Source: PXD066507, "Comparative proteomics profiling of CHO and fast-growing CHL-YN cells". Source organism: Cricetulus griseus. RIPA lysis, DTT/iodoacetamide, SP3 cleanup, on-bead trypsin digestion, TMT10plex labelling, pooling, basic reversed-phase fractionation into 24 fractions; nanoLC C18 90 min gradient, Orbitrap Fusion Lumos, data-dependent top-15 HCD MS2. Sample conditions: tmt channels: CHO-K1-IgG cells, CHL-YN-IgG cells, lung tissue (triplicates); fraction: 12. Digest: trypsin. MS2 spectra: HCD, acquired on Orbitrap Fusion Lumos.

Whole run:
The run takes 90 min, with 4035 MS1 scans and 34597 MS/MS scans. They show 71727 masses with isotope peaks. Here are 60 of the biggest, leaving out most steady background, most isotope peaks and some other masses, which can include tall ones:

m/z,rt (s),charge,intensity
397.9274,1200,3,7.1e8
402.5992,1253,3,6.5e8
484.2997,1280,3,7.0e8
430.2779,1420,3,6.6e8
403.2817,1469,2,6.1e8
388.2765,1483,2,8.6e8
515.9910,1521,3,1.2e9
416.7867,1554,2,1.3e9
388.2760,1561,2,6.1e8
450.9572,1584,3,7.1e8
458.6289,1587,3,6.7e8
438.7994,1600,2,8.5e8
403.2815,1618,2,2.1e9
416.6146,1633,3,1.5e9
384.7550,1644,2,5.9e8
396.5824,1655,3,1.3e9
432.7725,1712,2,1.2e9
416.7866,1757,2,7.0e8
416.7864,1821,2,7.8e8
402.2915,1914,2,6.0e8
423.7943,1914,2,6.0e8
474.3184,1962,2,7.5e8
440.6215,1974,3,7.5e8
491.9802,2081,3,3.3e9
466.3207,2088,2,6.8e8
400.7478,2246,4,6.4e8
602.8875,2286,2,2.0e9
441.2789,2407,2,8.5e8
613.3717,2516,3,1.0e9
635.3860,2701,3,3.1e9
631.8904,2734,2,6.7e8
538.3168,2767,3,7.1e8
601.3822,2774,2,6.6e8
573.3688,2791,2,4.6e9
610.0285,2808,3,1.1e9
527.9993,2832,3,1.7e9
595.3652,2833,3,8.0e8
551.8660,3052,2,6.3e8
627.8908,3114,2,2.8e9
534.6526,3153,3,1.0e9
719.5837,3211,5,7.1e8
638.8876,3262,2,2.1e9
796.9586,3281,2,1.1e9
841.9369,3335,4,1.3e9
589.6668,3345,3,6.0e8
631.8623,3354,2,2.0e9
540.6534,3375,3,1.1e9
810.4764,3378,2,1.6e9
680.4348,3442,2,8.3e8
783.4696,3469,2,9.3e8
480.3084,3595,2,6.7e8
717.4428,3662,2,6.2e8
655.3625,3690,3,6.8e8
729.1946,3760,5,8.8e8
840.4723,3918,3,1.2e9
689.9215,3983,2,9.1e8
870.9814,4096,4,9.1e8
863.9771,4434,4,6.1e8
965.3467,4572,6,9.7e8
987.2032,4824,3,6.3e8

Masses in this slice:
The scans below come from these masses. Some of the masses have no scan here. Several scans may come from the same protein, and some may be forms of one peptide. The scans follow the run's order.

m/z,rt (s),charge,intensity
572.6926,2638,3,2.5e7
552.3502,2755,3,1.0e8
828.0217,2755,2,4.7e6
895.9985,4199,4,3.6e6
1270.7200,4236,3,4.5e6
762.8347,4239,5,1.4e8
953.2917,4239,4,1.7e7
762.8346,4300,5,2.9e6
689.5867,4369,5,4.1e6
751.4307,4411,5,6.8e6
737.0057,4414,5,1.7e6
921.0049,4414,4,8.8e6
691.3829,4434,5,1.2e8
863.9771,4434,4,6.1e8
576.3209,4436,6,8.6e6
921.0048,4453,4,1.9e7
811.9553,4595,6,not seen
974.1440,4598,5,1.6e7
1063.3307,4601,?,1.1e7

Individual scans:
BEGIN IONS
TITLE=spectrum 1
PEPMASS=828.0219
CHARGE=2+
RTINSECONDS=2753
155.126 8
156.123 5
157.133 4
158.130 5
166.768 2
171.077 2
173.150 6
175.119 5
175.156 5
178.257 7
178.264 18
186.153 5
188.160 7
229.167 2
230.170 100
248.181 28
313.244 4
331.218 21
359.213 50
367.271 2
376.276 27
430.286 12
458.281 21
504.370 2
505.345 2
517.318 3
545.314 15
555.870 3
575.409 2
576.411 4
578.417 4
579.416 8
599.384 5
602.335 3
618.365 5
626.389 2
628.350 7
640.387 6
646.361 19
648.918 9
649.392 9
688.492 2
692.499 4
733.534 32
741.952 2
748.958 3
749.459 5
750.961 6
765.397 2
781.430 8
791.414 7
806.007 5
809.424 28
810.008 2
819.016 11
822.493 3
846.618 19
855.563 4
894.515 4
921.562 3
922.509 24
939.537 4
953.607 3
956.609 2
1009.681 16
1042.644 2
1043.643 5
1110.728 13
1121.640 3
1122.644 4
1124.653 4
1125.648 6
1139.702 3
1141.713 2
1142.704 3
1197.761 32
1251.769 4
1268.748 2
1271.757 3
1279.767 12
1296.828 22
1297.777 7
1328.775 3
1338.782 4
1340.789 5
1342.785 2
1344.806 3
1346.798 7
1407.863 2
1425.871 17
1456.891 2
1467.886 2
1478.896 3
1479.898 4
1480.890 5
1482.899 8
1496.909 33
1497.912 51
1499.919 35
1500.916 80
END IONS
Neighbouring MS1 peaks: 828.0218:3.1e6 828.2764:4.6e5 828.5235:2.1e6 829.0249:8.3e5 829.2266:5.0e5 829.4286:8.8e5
Top hit: (+229.16)-EVSTYIK(+229.16)K(+229.16) (0.99)
Fragment matches:
tag ion	230.170
b1	359.213
y2	733.534
y6	1197.761
b5	809.424
y1	376.276
b6	922.509
y7	1296.828
b2	458.281
a1	331.218
y3	846.618
b4	646.361
y4	1009.681
b3	545.314
y5	1110.728
a2	430.286
b7	1279.767
precursor-18^2	819.016
y7^2	648.918
a5	781.430
b4-18	628.350
b5-18	791.414
b7^2	640.387
y6^2	599.384
a4	618.365
a6	894.515
a7	1251.769
y5^2	555.870
a3	517.318
y4^2	505.345

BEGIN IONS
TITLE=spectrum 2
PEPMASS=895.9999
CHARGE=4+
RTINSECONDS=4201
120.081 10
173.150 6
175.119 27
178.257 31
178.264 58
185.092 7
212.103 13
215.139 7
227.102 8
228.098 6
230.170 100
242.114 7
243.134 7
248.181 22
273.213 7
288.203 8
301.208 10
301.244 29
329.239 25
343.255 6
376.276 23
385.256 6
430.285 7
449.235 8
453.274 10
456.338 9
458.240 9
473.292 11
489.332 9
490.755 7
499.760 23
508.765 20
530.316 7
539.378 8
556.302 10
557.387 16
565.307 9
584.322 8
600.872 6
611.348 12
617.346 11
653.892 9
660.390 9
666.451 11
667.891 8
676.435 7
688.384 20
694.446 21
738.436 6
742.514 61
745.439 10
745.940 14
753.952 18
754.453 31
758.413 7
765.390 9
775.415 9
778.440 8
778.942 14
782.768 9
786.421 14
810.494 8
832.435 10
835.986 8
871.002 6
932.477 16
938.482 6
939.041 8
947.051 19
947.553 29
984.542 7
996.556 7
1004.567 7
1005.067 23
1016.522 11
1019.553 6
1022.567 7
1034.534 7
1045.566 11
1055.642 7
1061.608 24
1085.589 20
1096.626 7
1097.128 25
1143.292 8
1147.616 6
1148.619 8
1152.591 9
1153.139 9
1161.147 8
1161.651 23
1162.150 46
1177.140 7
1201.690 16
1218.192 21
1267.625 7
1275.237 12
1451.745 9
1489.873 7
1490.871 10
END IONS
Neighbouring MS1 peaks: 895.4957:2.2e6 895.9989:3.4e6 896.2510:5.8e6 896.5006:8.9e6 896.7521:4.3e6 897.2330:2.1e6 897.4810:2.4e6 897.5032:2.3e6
Top hit: K(+229.16)DGSASGTTLLEALDC(+57.02)ILPPTRPTDK(+229.16)PLR (0.99)
Fragment matches:
tag ion	230.170
y4	742.514
y11^2 isotope	754.453
y14^2 isotope	947.553
y1	175.119
b5	688.384
b9-18^2	508.765
y14^2	947.051
y11^2	753.952
y11-17^2 isotope	745.940
b9-18	1016.522
b4	617.346
b2	473.292
y11-17^2	745.439
b7	832.435
y11-17 isotope	1490.871
b8-18^2	458.240
b6	775.415
a5	660.390
b10-18^2	565.307
b10 isotope	1148.619
y12^2	810.494
y18^2	1161.147
y2	288.203
y17^2	1096.626
b9	1034.534
b3	530.316
y11-17	1489.873
y7	1055.642
y15^2	1004.567
y3	385.256
b10	1147.616

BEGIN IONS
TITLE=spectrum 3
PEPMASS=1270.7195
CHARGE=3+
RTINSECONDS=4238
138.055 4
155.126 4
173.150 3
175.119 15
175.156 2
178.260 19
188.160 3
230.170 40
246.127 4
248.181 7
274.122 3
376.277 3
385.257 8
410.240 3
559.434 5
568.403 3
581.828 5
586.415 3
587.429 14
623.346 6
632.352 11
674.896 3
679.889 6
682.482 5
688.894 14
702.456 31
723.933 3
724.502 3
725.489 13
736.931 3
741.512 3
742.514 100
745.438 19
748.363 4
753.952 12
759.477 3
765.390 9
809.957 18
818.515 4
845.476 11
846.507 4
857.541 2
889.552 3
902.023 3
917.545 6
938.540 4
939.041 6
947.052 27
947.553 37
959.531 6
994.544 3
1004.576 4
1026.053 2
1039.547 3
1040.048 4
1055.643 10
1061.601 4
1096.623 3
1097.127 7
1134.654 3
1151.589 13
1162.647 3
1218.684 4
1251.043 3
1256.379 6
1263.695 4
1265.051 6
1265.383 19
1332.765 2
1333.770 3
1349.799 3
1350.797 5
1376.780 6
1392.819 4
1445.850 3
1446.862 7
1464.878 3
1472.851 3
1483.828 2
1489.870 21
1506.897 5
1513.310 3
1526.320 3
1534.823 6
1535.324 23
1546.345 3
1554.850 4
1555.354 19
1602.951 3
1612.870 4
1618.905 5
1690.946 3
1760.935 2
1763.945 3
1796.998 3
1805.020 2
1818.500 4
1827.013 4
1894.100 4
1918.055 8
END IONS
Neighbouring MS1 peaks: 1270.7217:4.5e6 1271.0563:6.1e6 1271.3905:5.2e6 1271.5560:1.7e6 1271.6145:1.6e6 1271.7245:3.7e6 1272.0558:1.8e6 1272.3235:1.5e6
Relative to scan 2, this peptide measures about 229.17 Da heavier. Recurring here: scan 2's y1, y3, y4, y7, y11^2, y14^2 and y17^2. Moved by the same mass: that scan's b2 to 702.456, b3 to 759.477, b4 to 846.507, b5 to 917.545, b6 to 1004.576.
Top hit: (+229.16)-K(+229.16)DGSASGTTLLEALDC(+57.02)ILPPTRPTDK(+229.16)PLR (0.99)
Fragment matches:
y4	742.514
tag ion	230.170
y14^2 isotope	947.553
b2	702.456
y14^2	947.052
b11	1489.870
b11^2	745.438
precursor-17^3 isotope	1265.383
b12^2	809.957
y1	175.119
b1	587.429
b10^2	688.894
y4-17	725.489
y11^2	753.952
b13^2	845.476
b9^2	632.352
y7	1055.643
y3	385.257
b15	1918.055
y17^2 isotope	1097.127
b15^2	959.531
b25^2	1534.823
precursor-17^3	1265.051
b9-18^2	623.346
b10-18^2	679.889
b5	917.545
b10	1376.780
y14-17^2 isotope	939.041
y11	1506.897
b8^2	581.828
a1	559.434
b12	1618.905
b4	846.507
y27^2	1554.850
y10-17	1392.819
a4	818.515
y14-17^2	938.540
b6	1004.576
b16^2 isotope	1040.048
b7	1061.601
b9	1263.695
internal-C(+57.02)I-28	246.127
b8	1162.647
y12-17	1602.951
a5	889.552
internal-K(+229.16)PL	568.403
y17^2	1096.623
internal-C(+57.02)I	274.122
b11-17	1472.851
b14^2	902.023
y27-17^2	1546.345
b3	759.477
b16^2	1039.547
a8	1134.654
y4-18	724.502
y5	857.541

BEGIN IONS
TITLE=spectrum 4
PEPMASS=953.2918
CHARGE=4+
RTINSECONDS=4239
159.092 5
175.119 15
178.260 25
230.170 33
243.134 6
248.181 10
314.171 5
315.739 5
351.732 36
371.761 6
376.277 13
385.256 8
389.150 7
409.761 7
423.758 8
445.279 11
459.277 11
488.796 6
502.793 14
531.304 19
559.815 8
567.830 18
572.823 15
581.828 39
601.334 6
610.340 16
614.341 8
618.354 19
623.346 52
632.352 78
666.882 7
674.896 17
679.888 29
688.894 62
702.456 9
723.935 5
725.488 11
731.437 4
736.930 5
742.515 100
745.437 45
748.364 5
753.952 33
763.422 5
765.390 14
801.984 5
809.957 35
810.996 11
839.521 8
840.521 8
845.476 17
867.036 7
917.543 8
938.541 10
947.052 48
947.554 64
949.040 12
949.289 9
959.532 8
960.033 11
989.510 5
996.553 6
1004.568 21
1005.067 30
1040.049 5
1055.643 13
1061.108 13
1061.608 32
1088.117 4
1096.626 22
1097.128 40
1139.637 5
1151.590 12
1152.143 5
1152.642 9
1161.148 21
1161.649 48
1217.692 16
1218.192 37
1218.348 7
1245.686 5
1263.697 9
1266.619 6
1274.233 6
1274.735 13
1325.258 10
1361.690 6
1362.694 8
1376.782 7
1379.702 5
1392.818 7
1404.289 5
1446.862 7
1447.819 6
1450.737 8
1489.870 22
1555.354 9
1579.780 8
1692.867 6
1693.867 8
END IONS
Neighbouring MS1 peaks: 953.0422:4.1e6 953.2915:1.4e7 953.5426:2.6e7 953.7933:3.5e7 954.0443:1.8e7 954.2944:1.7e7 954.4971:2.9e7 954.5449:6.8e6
The same neutral mass as scan 3, in a different charge state and at about the same time. Recurring here: that scan's b15^2, y1, y3, y4, y7, y11^2, y14^2 and y17^2.
Top hit: (+229.16)-K(+229.16)DGSASGTTLLEALDC(+57.02)ILPPTRPTDK(+229.16)PLR (0.99)
Fragment matches:
y4	742.515
b9^2	632.352
y14^2 isotope	947.554
b10^2	688.894
b9-18^2	623.346
y18^2 isotope	1161.649
y14^2	947.052
b11^2	745.437
y17^2 isotope	1097.128
b8^2	581.828
y19^2 isotope	1218.192
b2^2	351.732
b12^2	809.957
y11^2	753.952
tag ion	230.170
b7	1061.608
b10-18^2	679.888
b11	1489.870
y17^2	1096.626
y18^2	1161.148
b7^2	531.304
b13^2	845.476
y19^2	1217.692
y1	175.119
b8-18^2	572.823
b6^2	502.793
y16^2	1061.108
y20^2 isotope	1274.735
y7	1055.643
precursor-17^4	949.040
b5^2	459.277
b15^2 isotope	960.033
y4-17	725.488
y14-17^2	938.541
b2	702.456
precursor-17^4 isotope	949.289
b18^2	1152.642
b9	1263.697
y5-17	840.521
b4^2	423.758
b5	917.543
y3	385.256
b15^2	959.532
y13^2	867.036
b10	1376.782
internal-LDC(+57.02)	389.150
y10-17	1392.818
y20^2	1274.233
internal-LE	243.134
y4^2	371.761
b9-18	1245.686
y18-18^2	1152.143
y12-17^2	801.984
internal-LEA	314.171
y17-17^2	1088.117

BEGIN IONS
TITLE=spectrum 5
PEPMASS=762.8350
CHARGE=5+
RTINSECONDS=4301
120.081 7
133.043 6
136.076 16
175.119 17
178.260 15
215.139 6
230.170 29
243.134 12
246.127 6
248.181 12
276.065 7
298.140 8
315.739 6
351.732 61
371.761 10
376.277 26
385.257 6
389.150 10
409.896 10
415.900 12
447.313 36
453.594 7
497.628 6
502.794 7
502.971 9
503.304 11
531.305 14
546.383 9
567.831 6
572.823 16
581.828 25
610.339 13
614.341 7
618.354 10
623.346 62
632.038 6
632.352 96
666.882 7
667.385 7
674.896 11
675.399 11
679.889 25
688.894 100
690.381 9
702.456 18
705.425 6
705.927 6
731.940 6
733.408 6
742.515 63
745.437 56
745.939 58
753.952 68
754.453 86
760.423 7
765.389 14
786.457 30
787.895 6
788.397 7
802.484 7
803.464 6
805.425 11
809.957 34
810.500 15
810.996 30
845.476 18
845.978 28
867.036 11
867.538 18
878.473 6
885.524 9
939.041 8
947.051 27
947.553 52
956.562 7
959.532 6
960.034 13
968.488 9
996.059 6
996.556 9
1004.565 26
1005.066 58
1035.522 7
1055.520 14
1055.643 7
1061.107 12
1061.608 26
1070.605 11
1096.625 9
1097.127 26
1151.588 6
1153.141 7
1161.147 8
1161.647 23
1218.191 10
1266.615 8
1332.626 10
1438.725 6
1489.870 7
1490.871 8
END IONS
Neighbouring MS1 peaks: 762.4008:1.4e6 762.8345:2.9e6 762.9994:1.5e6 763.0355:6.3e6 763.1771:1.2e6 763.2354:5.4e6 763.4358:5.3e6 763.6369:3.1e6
Same neutral mass as scan 4, at another charge. Recurring here: scan 4's y4^2, y7, y11^2, y13^2, y14^2, y16^2, y17^2 and y18^2.
Top hit: (+229.16)-K(+229.16)DGSASGTTLLEALDC(+57.02)ILPPTRPTDK(+229.16)PLR (0.99)
Fragment matches:
b10^2	688.894
b9^2	632.352
y11^2 isotope	754.453
y11^2	753.952
y4	742.515
b9-18^2	623.346
b2^2	351.732
b11^2 isotope	745.939
b11^2	745.437
y14^2 isotope	947.553
b12^2	809.957
tag ion	230.170
b13^2 isotope	845.978
y14^2	947.051
b7	1061.608
b10-18^2	679.889
b8^2	581.828
b13^2	845.476
y13^2 isotope	867.538
b2	702.456
y1	175.119
b8-18^2	572.823
y12^2	810.500
b7^2	531.305
b15^2 isotope	960.034
internal-LE	243.134
y16^2	1061.107
y11^3 isotope	503.304
y13^2	867.036
internal-LDC(+57.02)	389.150
y4^2	371.761
y17^2	1096.625
y11^3	502.971
y15-17^2 isotope	996.556
y18^2	1161.147
b11 isotope	1490.871
b11	1489.870
internal-DC(+57.02)	276.065
b6^2	502.794
y7	1055.643
y10^2 isotope	705.927
y3	385.257
y15-17^2	996.059
b15^2	959.532
y10^2	705.425
internal-TL	215.139
imm. C(cam)	133.043

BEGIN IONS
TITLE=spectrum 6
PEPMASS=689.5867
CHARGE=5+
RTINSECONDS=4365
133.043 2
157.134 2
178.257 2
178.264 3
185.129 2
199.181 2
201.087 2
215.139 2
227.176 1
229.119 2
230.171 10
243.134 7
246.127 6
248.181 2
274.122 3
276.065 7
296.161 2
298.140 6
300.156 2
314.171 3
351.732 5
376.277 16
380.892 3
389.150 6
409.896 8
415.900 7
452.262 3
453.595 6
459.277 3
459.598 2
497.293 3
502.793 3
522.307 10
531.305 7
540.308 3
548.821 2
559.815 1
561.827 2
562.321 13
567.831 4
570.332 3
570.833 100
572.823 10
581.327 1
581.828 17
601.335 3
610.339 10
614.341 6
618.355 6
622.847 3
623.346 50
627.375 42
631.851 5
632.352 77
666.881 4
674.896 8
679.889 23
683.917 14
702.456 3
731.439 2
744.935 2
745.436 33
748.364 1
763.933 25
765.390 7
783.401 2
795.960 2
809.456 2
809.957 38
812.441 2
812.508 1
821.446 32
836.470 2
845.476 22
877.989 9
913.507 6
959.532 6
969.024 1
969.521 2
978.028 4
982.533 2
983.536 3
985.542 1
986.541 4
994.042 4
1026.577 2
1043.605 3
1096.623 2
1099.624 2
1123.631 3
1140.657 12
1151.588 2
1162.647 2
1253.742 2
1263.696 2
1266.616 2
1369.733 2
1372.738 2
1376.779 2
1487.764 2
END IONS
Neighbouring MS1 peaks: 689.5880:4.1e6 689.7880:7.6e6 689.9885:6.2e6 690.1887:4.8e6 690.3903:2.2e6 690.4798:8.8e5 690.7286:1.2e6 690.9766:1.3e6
Compared with scan 3, this peptide measures about 366.24 Da lighter. The peaks in common include that scan's b8^2, b9, b9^2, b10, b11^2, b12^2, b13^2 and b15^2. Shifted by that mass, divided by the ion's charge: that scan's y4 to 376.277 (y1 here), y11 to 1140.657 (y8 here), y11^2 to 570.833 (y8^2 here), y14^2 to 763.933 (y11^2 here), y17^2 to 913.507 (y14^2 here).
Top hit: (+229.16)-K(+229.16)DGSASGTTLLEALDC(+57.02)ILPPTRPTDK(+229.16) (0.99)
Fragment matches:
y8^2	570.833
b9^2	632.352
b9-18^2	623.346
y9^2	627.375
b12^2	809.957
b11^2	745.436
y12^2	821.446
y11^2	763.933
b10-18^2	679.889
b13^2	845.476
b8^2	581.828
y1	376.277
y10^2	683.917
y8-17^2	562.321
y8	1140.657
y7^2	522.307
b8-18^2	572.823
tag ion	230.171
y13^2	877.989
internal-DC(+57.02)	276.065
internal-LE	243.134
b7^2	531.305
internal-LDC(+57.02)	389.150
b15^2	959.532
y14^2	913.507
internal-C(+57.02)I-28	246.127
b2^2	351.732
y15^2	978.028
y8-17	1123.631
y8^3	380.892
b6^2	502.793
y7	1043.605
internal-C(+57.02)I	274.122
internal-PPTR	452.262
b5^2	459.277
b2	702.456
internal-LEA	314.171
internal-AL-28	157.134
b10	1376.779
internal-AL	185.129
imm. C(cam)	133.043
b9	1263.696
internal-ALD	300.156
internal-TL	215.139
internal-LL-28	199.181
y8-18^2	561.827
y15-17^2	969.521
y9	1253.742
b8	1162.647
y7-17	1026.577
internal-EA	201.087
y12-18^2	812.441
internal-LD	229.119
internal-PPT	296.161
b13-18^2	836.470
y15-18^2	969.024
internal-LL	227.176

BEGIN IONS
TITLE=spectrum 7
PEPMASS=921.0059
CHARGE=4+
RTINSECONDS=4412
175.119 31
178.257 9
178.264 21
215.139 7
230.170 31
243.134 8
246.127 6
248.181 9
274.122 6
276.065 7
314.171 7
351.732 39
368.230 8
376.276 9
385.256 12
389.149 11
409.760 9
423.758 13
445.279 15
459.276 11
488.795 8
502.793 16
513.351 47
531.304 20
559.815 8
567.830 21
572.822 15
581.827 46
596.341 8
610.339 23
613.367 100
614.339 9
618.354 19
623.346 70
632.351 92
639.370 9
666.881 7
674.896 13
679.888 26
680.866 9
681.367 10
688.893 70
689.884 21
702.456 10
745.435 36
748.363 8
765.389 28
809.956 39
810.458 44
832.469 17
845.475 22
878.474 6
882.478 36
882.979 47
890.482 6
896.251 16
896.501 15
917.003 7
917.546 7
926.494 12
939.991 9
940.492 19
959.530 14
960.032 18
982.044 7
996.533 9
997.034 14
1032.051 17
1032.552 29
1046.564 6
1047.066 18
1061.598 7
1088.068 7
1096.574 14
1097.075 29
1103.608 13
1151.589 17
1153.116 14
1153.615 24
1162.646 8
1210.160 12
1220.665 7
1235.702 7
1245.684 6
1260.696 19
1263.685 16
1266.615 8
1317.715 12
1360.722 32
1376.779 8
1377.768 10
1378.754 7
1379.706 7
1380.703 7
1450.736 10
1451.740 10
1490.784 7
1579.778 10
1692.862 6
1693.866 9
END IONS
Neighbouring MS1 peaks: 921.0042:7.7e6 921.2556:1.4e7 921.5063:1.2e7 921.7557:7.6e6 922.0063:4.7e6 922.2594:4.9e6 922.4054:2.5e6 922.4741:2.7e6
Compared with scan 3, the neutral mass is about 129.14 Da lighter. The peaks in common include scan 3's b10, b10^2, b11^2, b12^2, b13^2, b15^2, y1 and y3. Shifted by that mass, divided by the ion's charge: scan 3's y4 to 613.367, y7 to 926.494, y14^2 to 882.478, y17^2 to 1032.051.
Top hit: (+229.16)-K(+229.16)DGSASGTTLLEALDC(+57.02)ILPPTRPTDK(+100.02)PLR (0.90)
Fragment matches:
y4	613.367
b9^2	632.351
b10^2	688.893
b9-18^2	623.346
y14^2 isotope	882.979
b8^2	581.827
b12^2 isotope	810.458
b12^2	809.956
b2^2	351.732
y14^2	882.478
b11^2	745.435
y11-17	1360.722
y1	175.119
tag ion	230.170
y17^2 isotope	1032.552
y18^2 isotope	1097.075
b10-18^2	679.888
y19^2 isotope	1153.615
b13^2	845.475
b7^2	531.304
y15^2 isotope	940.492
b15^2 isotope	960.032
y17^2	1032.051
b6^2	502.793
b9	1263.685
b8-18^2	572.822
y16^2 isotope	997.034
y19^2	1153.116
b15^2	959.530
y18^2	1096.574
b4^2	423.758
y7	926.494
y3	385.256
b5^2	459.276
internal-LDC(+57.02)	389.149
b2	702.456
y11-17^2 isotope	681.367
y16^2	996.533
y15^2	939.991
y11-17^2	680.866
y3-17	368.230
b8	1162.646
b10	1376.779
internal-LE	243.134
y4-17	596.341
b7	1061.598
internal-DC(+57.02)	276.065
y18-17^2	1088.068
internal-TL	215.139
a9	1235.702
b5	917.546
internal-LEA	314.171
internal-C(+57.02)I-28	246.127
internal-C(+57.02)I	274.122
b9-18	1245.684

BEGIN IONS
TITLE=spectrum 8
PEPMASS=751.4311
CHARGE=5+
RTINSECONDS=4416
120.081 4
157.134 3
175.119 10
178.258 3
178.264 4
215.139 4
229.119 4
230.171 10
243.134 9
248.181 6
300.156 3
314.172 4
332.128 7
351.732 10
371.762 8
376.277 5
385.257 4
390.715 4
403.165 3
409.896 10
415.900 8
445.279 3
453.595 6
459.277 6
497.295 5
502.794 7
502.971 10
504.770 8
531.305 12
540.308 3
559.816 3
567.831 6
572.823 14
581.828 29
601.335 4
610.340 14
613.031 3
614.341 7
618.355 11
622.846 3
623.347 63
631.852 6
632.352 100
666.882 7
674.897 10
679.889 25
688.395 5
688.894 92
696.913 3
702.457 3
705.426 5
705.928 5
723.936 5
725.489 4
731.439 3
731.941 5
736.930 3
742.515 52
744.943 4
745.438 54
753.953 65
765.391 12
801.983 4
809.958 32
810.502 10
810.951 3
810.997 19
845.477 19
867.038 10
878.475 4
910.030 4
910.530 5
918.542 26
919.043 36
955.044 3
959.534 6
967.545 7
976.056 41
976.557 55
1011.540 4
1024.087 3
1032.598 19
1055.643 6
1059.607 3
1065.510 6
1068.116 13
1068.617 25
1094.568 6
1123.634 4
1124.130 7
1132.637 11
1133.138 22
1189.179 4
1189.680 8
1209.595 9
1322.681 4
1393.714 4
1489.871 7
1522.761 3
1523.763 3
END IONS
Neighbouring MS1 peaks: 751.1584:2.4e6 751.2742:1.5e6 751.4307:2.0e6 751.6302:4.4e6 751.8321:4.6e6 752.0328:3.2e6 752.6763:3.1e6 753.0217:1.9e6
Compared with scan 3, the neutral mass is about 57.02 Da lighter. Shared peaks include that scan's b12^2, b13^2, b15^2, y1, y3, y4, y7 and y11^2. Shifted by that mass, divided by the ion's charge: that scan's y14^2 to 918.542, y17^2 to 1068.116.
Top hit: (+229.16)-K(+229.16)DGSASGTTLLEALDCILPPTRPTDK(+229.16)PLR (0.99)
Fragment matches:
b9^2	632.352
b10^2	688.894
y11^2	753.953
b9-18^2	623.347
y15^2 isotope	976.557
b11^2	745.438
y4	742.515
y15^2	976.056
y14^2 isotope	919.043
b12^2	809.958
b8^2	581.828
y14^2	918.542
b10-18^2	679.889
y17^2 isotope	1068.617
y18^2 isotope	1133.138
y16^2	1032.598
b13^2	845.477
y12^2 isotope	810.997
b8-18^2	572.823
y17^2	1068.116
b7^2	531.305
y18^2	1132.637
y12^2	810.502
tag ion	230.171
y11^3	502.971
b2^2	351.732
y13^2	867.038
y1	175.119
internal-LE	243.134
y19^2 isotope	1189.680
y4^2	371.762
b11	1489.871
internal-LDC	332.128
b18^2	1124.130
b6^2	502.794
y15-17^2	967.545
b15^2	959.534
y7	1055.643
b5^2	459.277
y10^2 isotope	705.928
y14-17^2 isotope	910.530
y10^2	705.426
internal-TL	215.139
y3	385.257
y19^2	1189.179
b26^3	1123.634
y4-17	725.489
y11-18^2	744.943
y12-17^2	801.983
internal-LEA	314.172
internal-LD	229.119
y14-17^2	910.030
y10-17^2	696.913
b2	702.457
internal-ALDC	403.165
b11-17^2	736.930
internal-ALD	300.156
y17-17^2	1059.607
y16-17^2	1024.087

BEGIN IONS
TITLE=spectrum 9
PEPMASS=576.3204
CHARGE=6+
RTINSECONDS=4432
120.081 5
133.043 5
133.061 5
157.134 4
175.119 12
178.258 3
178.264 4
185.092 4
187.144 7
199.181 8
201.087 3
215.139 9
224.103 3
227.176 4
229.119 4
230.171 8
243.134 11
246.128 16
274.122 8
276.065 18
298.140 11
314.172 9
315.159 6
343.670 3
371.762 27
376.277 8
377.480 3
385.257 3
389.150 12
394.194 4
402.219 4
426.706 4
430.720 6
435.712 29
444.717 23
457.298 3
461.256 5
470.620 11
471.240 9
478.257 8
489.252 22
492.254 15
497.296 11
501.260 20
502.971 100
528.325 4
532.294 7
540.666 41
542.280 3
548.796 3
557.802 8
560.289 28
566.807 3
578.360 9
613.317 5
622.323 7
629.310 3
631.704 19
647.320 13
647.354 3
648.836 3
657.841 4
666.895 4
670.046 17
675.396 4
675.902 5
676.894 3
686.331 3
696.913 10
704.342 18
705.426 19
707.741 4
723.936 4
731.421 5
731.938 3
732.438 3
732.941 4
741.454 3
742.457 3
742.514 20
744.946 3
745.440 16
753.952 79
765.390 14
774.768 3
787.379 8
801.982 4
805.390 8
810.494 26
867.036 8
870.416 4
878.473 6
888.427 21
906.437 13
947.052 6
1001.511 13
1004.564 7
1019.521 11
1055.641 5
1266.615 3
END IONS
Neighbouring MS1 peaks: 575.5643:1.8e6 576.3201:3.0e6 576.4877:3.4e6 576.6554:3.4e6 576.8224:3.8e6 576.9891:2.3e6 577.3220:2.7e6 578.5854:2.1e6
Compared with scan 2, this peptide measures about 128.09 Da lighter. The peaks in common include scan 2's y1, y3, y4, y7, y11^2, y12^2, y14^2 and y15^2. Shifted by that mass: that scan's b3 to 402.219 (b2 here), b4 to 489.252 (b3 here), b5 to 560.289 (b4 here), b6 to 647.320 (b5 here), b7 to 704.342 (b6 here).
Top hit: (+229.16)-DGSASGTTLLEALDC(+57.02)ILPPTRPTDK(+229.16)PLR (0.99)
Fragment matches:
y11^3	502.971
y11^2	753.952
y12^3	540.666
b4	560.289
y4^2	371.762
y12^2	810.494
b3	489.252
b8-18	888.427
y4	742.514
y14^3	631.704
y10^2	705.426
internal-DC(+57.02)	276.065
b6	704.342
y15^3	670.046
internal-C(+57.02)I-28	246.128
y11-17^2	745.440
b8	906.437
b9-18	1001.511
b5	647.320
y1	175.119
internal-LDC(+57.02)	389.150
internal-LE	243.134
y10^3	470.620
b9	1019.521
y10-17^2	696.913
internal-TL	215.139
y13^3	578.360
b3-18	471.240
internal-LEA	314.172
y13^2	867.036
tag ion	230.171
b7-18	787.379
internal-LL-28	199.181
b7	805.390
internal-C(+57.02)I	274.122
internal-TL-28	187.144
a4	532.294
y15^2	1004.564
y14^2	947.052
imm. C(cam)	133.043
y17^3	731.421
a3	461.256
y7	1055.641
y7^2	528.325
internal-LL	227.176
y12-17^2	801.982
b2	402.219
y16^3	707.741
internal-LD	229.119
y3	385.257
b5-18	629.310
internal-EA	201.087
y11-18^2	744.946
b4-18	542.280
b6-18	686.331

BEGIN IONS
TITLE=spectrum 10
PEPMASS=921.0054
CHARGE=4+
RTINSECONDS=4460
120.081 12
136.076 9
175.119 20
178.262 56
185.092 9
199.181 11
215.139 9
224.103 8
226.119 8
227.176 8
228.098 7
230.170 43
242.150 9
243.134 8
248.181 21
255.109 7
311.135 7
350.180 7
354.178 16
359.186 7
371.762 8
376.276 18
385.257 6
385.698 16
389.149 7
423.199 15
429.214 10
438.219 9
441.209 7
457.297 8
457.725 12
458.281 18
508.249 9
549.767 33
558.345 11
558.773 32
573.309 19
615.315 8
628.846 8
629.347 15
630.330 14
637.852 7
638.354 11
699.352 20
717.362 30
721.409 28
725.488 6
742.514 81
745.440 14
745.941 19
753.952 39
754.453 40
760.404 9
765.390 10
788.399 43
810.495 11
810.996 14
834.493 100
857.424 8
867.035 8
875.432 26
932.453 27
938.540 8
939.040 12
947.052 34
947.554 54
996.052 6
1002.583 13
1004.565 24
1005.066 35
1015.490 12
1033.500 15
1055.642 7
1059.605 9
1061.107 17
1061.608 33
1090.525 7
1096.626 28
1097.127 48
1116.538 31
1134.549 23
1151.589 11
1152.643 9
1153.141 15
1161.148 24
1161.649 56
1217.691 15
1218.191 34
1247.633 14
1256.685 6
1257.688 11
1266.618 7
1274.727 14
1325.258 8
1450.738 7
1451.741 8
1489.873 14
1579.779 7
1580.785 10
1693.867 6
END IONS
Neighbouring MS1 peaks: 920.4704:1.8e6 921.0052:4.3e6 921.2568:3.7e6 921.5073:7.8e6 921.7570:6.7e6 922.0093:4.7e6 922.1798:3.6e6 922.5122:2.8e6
Relative to scan 8, this peptide measures about 72.13 Da lighter. Shared peaks include that scan's y1, y3, y4, y4^2, y7, y11^2, y12^2 and y13^2. Shifted by that mass: scan 8's b2 to 630.330 (b3 here).
Top hit: (+229.16)-K(+100.02)DGSASGTTLLEALDC(+57.02)ILPPTRPTDK(+229.16)PLR (0.90)
Fragment matches:
y4	742.514
y18^2 isotope	1161.649
y14^2 isotope	947.554
y17^2 isotope	1097.127
b5	788.399
tag ion	230.170
y11^2 isotope	754.453
y11^2	753.952
y15^2 isotope	1005.066
y14^2	947.052
y19^2 isotope	1218.191
y16^2 isotope	1061.608
b9-18^2	558.773
b9-18	1116.538
b4	717.362
y17^2	1096.626
b7	932.453
b6	875.432
y18^2	1161.148
y15^2	1004.565
b9	1134.549
y1	175.119
b4-18	699.352
b2	573.309
y11-17^2 isotope	745.941
b1	458.281
y16^2	1061.107
b5-18^2	385.698
b8	1033.500
y19^2	1217.691
y18-17^2 isotope	1153.141
y11-17	1489.873
y11-17^2	745.440
b3	630.330
b10	1247.633
y12^2 isotope	810.996
y14-17^2 isotope	939.040
b8-18	1015.490
b7-18^2	457.725
y12^2	810.495
internal-LL-28	199.181
b6-18^2	429.214
a5	760.404
b6^2	438.219
internal-TL	215.139
b8-18^2	508.249
y18-17^2	1152.643
b10-18^2	615.315
internal-LE	243.134
b6-18	857.424
y14-17^2	938.540
y4^2	371.762
internal-LL	227.176
y13^2	867.035
b4-18^2	350.180
internal-LDC(+57.02)	389.149
y7	1055.642
b4^2	359.186
y15-17^2	996.052
y3	385.257
y4-17	725.488

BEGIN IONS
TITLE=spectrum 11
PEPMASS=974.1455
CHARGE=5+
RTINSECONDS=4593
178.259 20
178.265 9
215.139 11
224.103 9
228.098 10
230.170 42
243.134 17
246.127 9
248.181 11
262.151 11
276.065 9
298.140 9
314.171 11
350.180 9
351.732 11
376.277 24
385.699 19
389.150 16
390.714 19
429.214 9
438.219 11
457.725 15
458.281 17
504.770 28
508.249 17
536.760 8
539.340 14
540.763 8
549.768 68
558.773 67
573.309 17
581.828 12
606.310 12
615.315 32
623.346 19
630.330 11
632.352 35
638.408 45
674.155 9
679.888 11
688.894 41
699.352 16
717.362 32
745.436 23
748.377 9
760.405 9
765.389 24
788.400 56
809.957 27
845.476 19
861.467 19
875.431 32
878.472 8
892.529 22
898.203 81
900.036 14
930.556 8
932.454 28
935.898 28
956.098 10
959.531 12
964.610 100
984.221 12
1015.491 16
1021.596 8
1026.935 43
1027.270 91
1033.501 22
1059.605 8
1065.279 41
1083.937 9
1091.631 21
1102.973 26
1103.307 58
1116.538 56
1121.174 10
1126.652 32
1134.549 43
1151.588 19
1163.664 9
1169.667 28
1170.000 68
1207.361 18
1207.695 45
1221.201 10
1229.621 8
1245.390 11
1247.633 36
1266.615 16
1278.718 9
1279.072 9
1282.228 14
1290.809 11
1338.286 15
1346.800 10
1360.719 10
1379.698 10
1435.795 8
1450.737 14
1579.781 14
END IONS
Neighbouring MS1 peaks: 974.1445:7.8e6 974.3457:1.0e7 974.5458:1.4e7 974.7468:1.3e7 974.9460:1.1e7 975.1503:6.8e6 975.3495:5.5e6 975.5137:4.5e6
Against scan 10, the neutral mass is about 1185.70 Da heavier. Shared peaks include scan 10's b4, b5, b6, b6^2, b7, b8, b9 and b10. Moved by the same mass, divided by the ion's charge: scan 10's y4^2 to 964.610 (y12^2 here), y11^2 to 1346.800 (y19^2 here).
Top hit: (+229.16)-K(+100.02)DGSASGTTLLEALDC(+57.02)ILPPTRPTDK(+229.16)PLRLPLQDVYK(+229.16) (0.90)
Fragment matches:
y12^2	964.610
y22^3 isotope	1027.270
y19^3	898.203
y26^3 isotope	1170.000
b9-18^2	558.773
y24^3 isotope	1103.307
b9-18	1116.538
b5	788.400
y3	638.408
y27^3 isotope	1207.695
y22^3	1026.935
b9	1134.549
tag ion	230.170
y23^3	1065.279
b10	1247.633
y25^3	1126.652
b10-18^2	615.315
b6	875.431
b4	717.362
y20^3	935.898
y26^3	1169.667
b7	932.454
y24^3	1102.973
y1	376.277
b8	1033.501
y7	1091.631
b5-18^2	385.699
y27^3	1207.361
b2	573.309
b1	458.281
b8-18^2	508.249
internal-LE	243.134
b8-18	1015.491
internal-LDC(+57.02)	389.150
b4-18	699.352
y19-17^2	1338.286
b7-18^2	457.725
y2	539.340
b3	630.330
internal-LEA	314.171
internal-TL	215.139
b6^2	438.219
b11	1360.719
y15^2	1121.174
y12-17^2	956.098
y19^2	1346.800
b6-18^2	429.214
a5	760.405
internal-DC(+57.02)	276.065
b4-18^2	350.180
b10-18	1229.621

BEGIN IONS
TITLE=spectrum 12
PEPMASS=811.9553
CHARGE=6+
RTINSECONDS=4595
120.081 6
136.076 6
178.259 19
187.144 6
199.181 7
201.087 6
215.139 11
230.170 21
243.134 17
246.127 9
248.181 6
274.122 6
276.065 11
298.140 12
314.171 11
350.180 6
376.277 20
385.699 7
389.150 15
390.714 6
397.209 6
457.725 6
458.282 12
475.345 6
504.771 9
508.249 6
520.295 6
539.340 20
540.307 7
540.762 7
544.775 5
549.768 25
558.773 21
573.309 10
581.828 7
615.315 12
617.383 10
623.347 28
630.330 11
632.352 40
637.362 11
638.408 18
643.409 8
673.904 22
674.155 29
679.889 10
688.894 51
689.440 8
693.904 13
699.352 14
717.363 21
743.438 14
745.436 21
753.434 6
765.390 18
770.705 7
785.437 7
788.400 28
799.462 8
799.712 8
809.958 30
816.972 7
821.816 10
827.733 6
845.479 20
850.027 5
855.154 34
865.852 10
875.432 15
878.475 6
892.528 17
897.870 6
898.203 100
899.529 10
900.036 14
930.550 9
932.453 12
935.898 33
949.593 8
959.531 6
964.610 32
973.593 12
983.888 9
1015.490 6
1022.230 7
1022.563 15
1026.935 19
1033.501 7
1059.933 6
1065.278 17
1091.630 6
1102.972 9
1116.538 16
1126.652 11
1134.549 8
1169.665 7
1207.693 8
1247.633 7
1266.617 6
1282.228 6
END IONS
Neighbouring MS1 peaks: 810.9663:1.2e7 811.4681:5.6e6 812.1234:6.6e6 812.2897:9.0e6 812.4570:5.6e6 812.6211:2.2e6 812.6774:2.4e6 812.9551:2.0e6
Same neutral mass as scan 11, at another charge and at about the same time. The peaks in common include that scan's y12^2, y19^3, y20^3, y22^3, y23^3, y24^3, y25^3 and y26^3.
Top hit: (+229.16)-K(+100.02)DGSASGTTLLEALDC(+57.02)ILPPTRPTDK(+229.16)PLRLPLQDVYK(+229.16) (0.90)
Fragment matches:
y19^3	898.203
y20^3	935.898
y12^2	964.610
b5	788.400
b4	717.363
b9-18^2	558.773
tag ion	230.170
y1	376.277
y2	539.340
y22^3	1026.935
y3	638.408
y23^3	1065.278
internal-LE	243.134
b9-18	1116.538
b6	875.432
internal-LDC(+57.02)	389.150
b4-18	699.352
b10-18^2	615.315
b7	932.453
b1	458.282
y21^3	973.593
internal-LEA	314.171
internal-DC(+57.02)	276.065
b3	630.330
y25^3	1126.652
internal-TL	215.139
b2	573.309
y18^3	865.852
internal-C(+57.02)I-28	246.127
y24^3	1102.972
b9	1134.549
y12^3	643.409
y26^3	1169.665
b5-18^2	385.699
b8	1033.501
b10	1247.633
b7-18^2	457.725
b8-18^2	508.249
internal-C(+57.02)I	274.122
internal-TL-28	187.144
b4-18^2	350.180
imm. Y	136.076
b8-18	1015.490
internal-EA	201.087
y7	1091.630
y4	753.434

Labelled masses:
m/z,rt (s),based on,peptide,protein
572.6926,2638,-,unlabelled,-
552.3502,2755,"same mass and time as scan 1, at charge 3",(+229.16)-EVSTYIK(+229.16)K(+229.16),EEF1A1
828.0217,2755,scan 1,(+229.16)-EVSTYIK(+229.16)K(+229.16),EEF1A1
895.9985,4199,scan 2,K(+229.16)DGSASGTTLLEALDC(+57.02)ILPPTRPTDK(+229.16)PLR,EEF1A1
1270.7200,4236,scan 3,(+229.16)-K(+229.16)DGSASGTTLLEALDC(+57.02)ILPPTRPTDK(+229.16)PLR,EEF1A1
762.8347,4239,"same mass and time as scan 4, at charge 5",(+229.16)-K(+229.16)DGSASGTTLLEALDC(+57.02)ILPPTRPTDK(+229.16)PLR,EEF1A1
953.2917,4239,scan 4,(+229.16)-K(+229.16)DGSASGTTLLEALDC(+57.02)ILPPTRPTDK(+229.16)PLR,EEF1A1
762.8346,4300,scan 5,(+229.16)-K(+229.16)DGSASGTTLLEALDC(+57.02)ILPPTRPTDK(+229.16)PLR,EEF1A1
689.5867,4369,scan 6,(+229.16)-K(+229.16)DGSASGTTLLEALDC(+57.02)ILPPTRPTDK(+229.16),EEF1A1
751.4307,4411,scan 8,(+229.16)-K(+229.16)DGSASGTTLLEALDCILPPTRPTDK(+229.16)PLR,EEF1A1
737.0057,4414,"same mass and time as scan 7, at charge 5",(+229.16)-K(+229.16)DGSASGTTLLEALDC(+57.02)ILPPTRPTDK(+100.02)PLR,EEF1A1
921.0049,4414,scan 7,(+229.16)-K(+229.16)DGSASGTTLLEALDC(+57.02)ILPPTRPTDK(+100.02)PLR,EEF1A1
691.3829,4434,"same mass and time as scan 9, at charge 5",(+229.16)-DGSASGTTLLEALDC(+57.02)ILPPTRPTDK(+229.16)PLR,EEF1A1
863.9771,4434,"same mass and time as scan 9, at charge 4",(+229.16)-DGSASGTTLLEALDC(+57.02)ILPPTRPTDK(+229.16)PLR,EEF1A1
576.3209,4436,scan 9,(+229.16)-DGSASGTTLLEALDC(+57.02)ILPPTRPTDK(+229.16)PLR,EEF1A1
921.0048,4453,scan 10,(+229.16)-K(+100.02)DGSASGTTLLEALDC(+57.02)ILPPTRPTDK(+229.16)PLR,EEF1A1
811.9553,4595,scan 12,(+229.16)-K(+100.02)DGSASGTTLLEALDC(+57.02)ILPPTRPTDK(+229.16)PLRLPLQDVYK(+229.16),EEF1A1
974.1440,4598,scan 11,(+229.16)-K(+100.02)DGSASGTTLLEALDC(+57.02)ILPPTRPTDK(+229.16)PLRLPLQDVYK(+229.16),EEF1A1
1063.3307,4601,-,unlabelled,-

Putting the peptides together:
- Scans 1, 2, 3, 4, 5, 6, 7, 8, 9, 10, 11 and 12: 5 peptides of Elongation factor 1-alpha 1 (EEF1A1, P62629). These scans cover residues 173-180 and 219-255 of its 462 residues.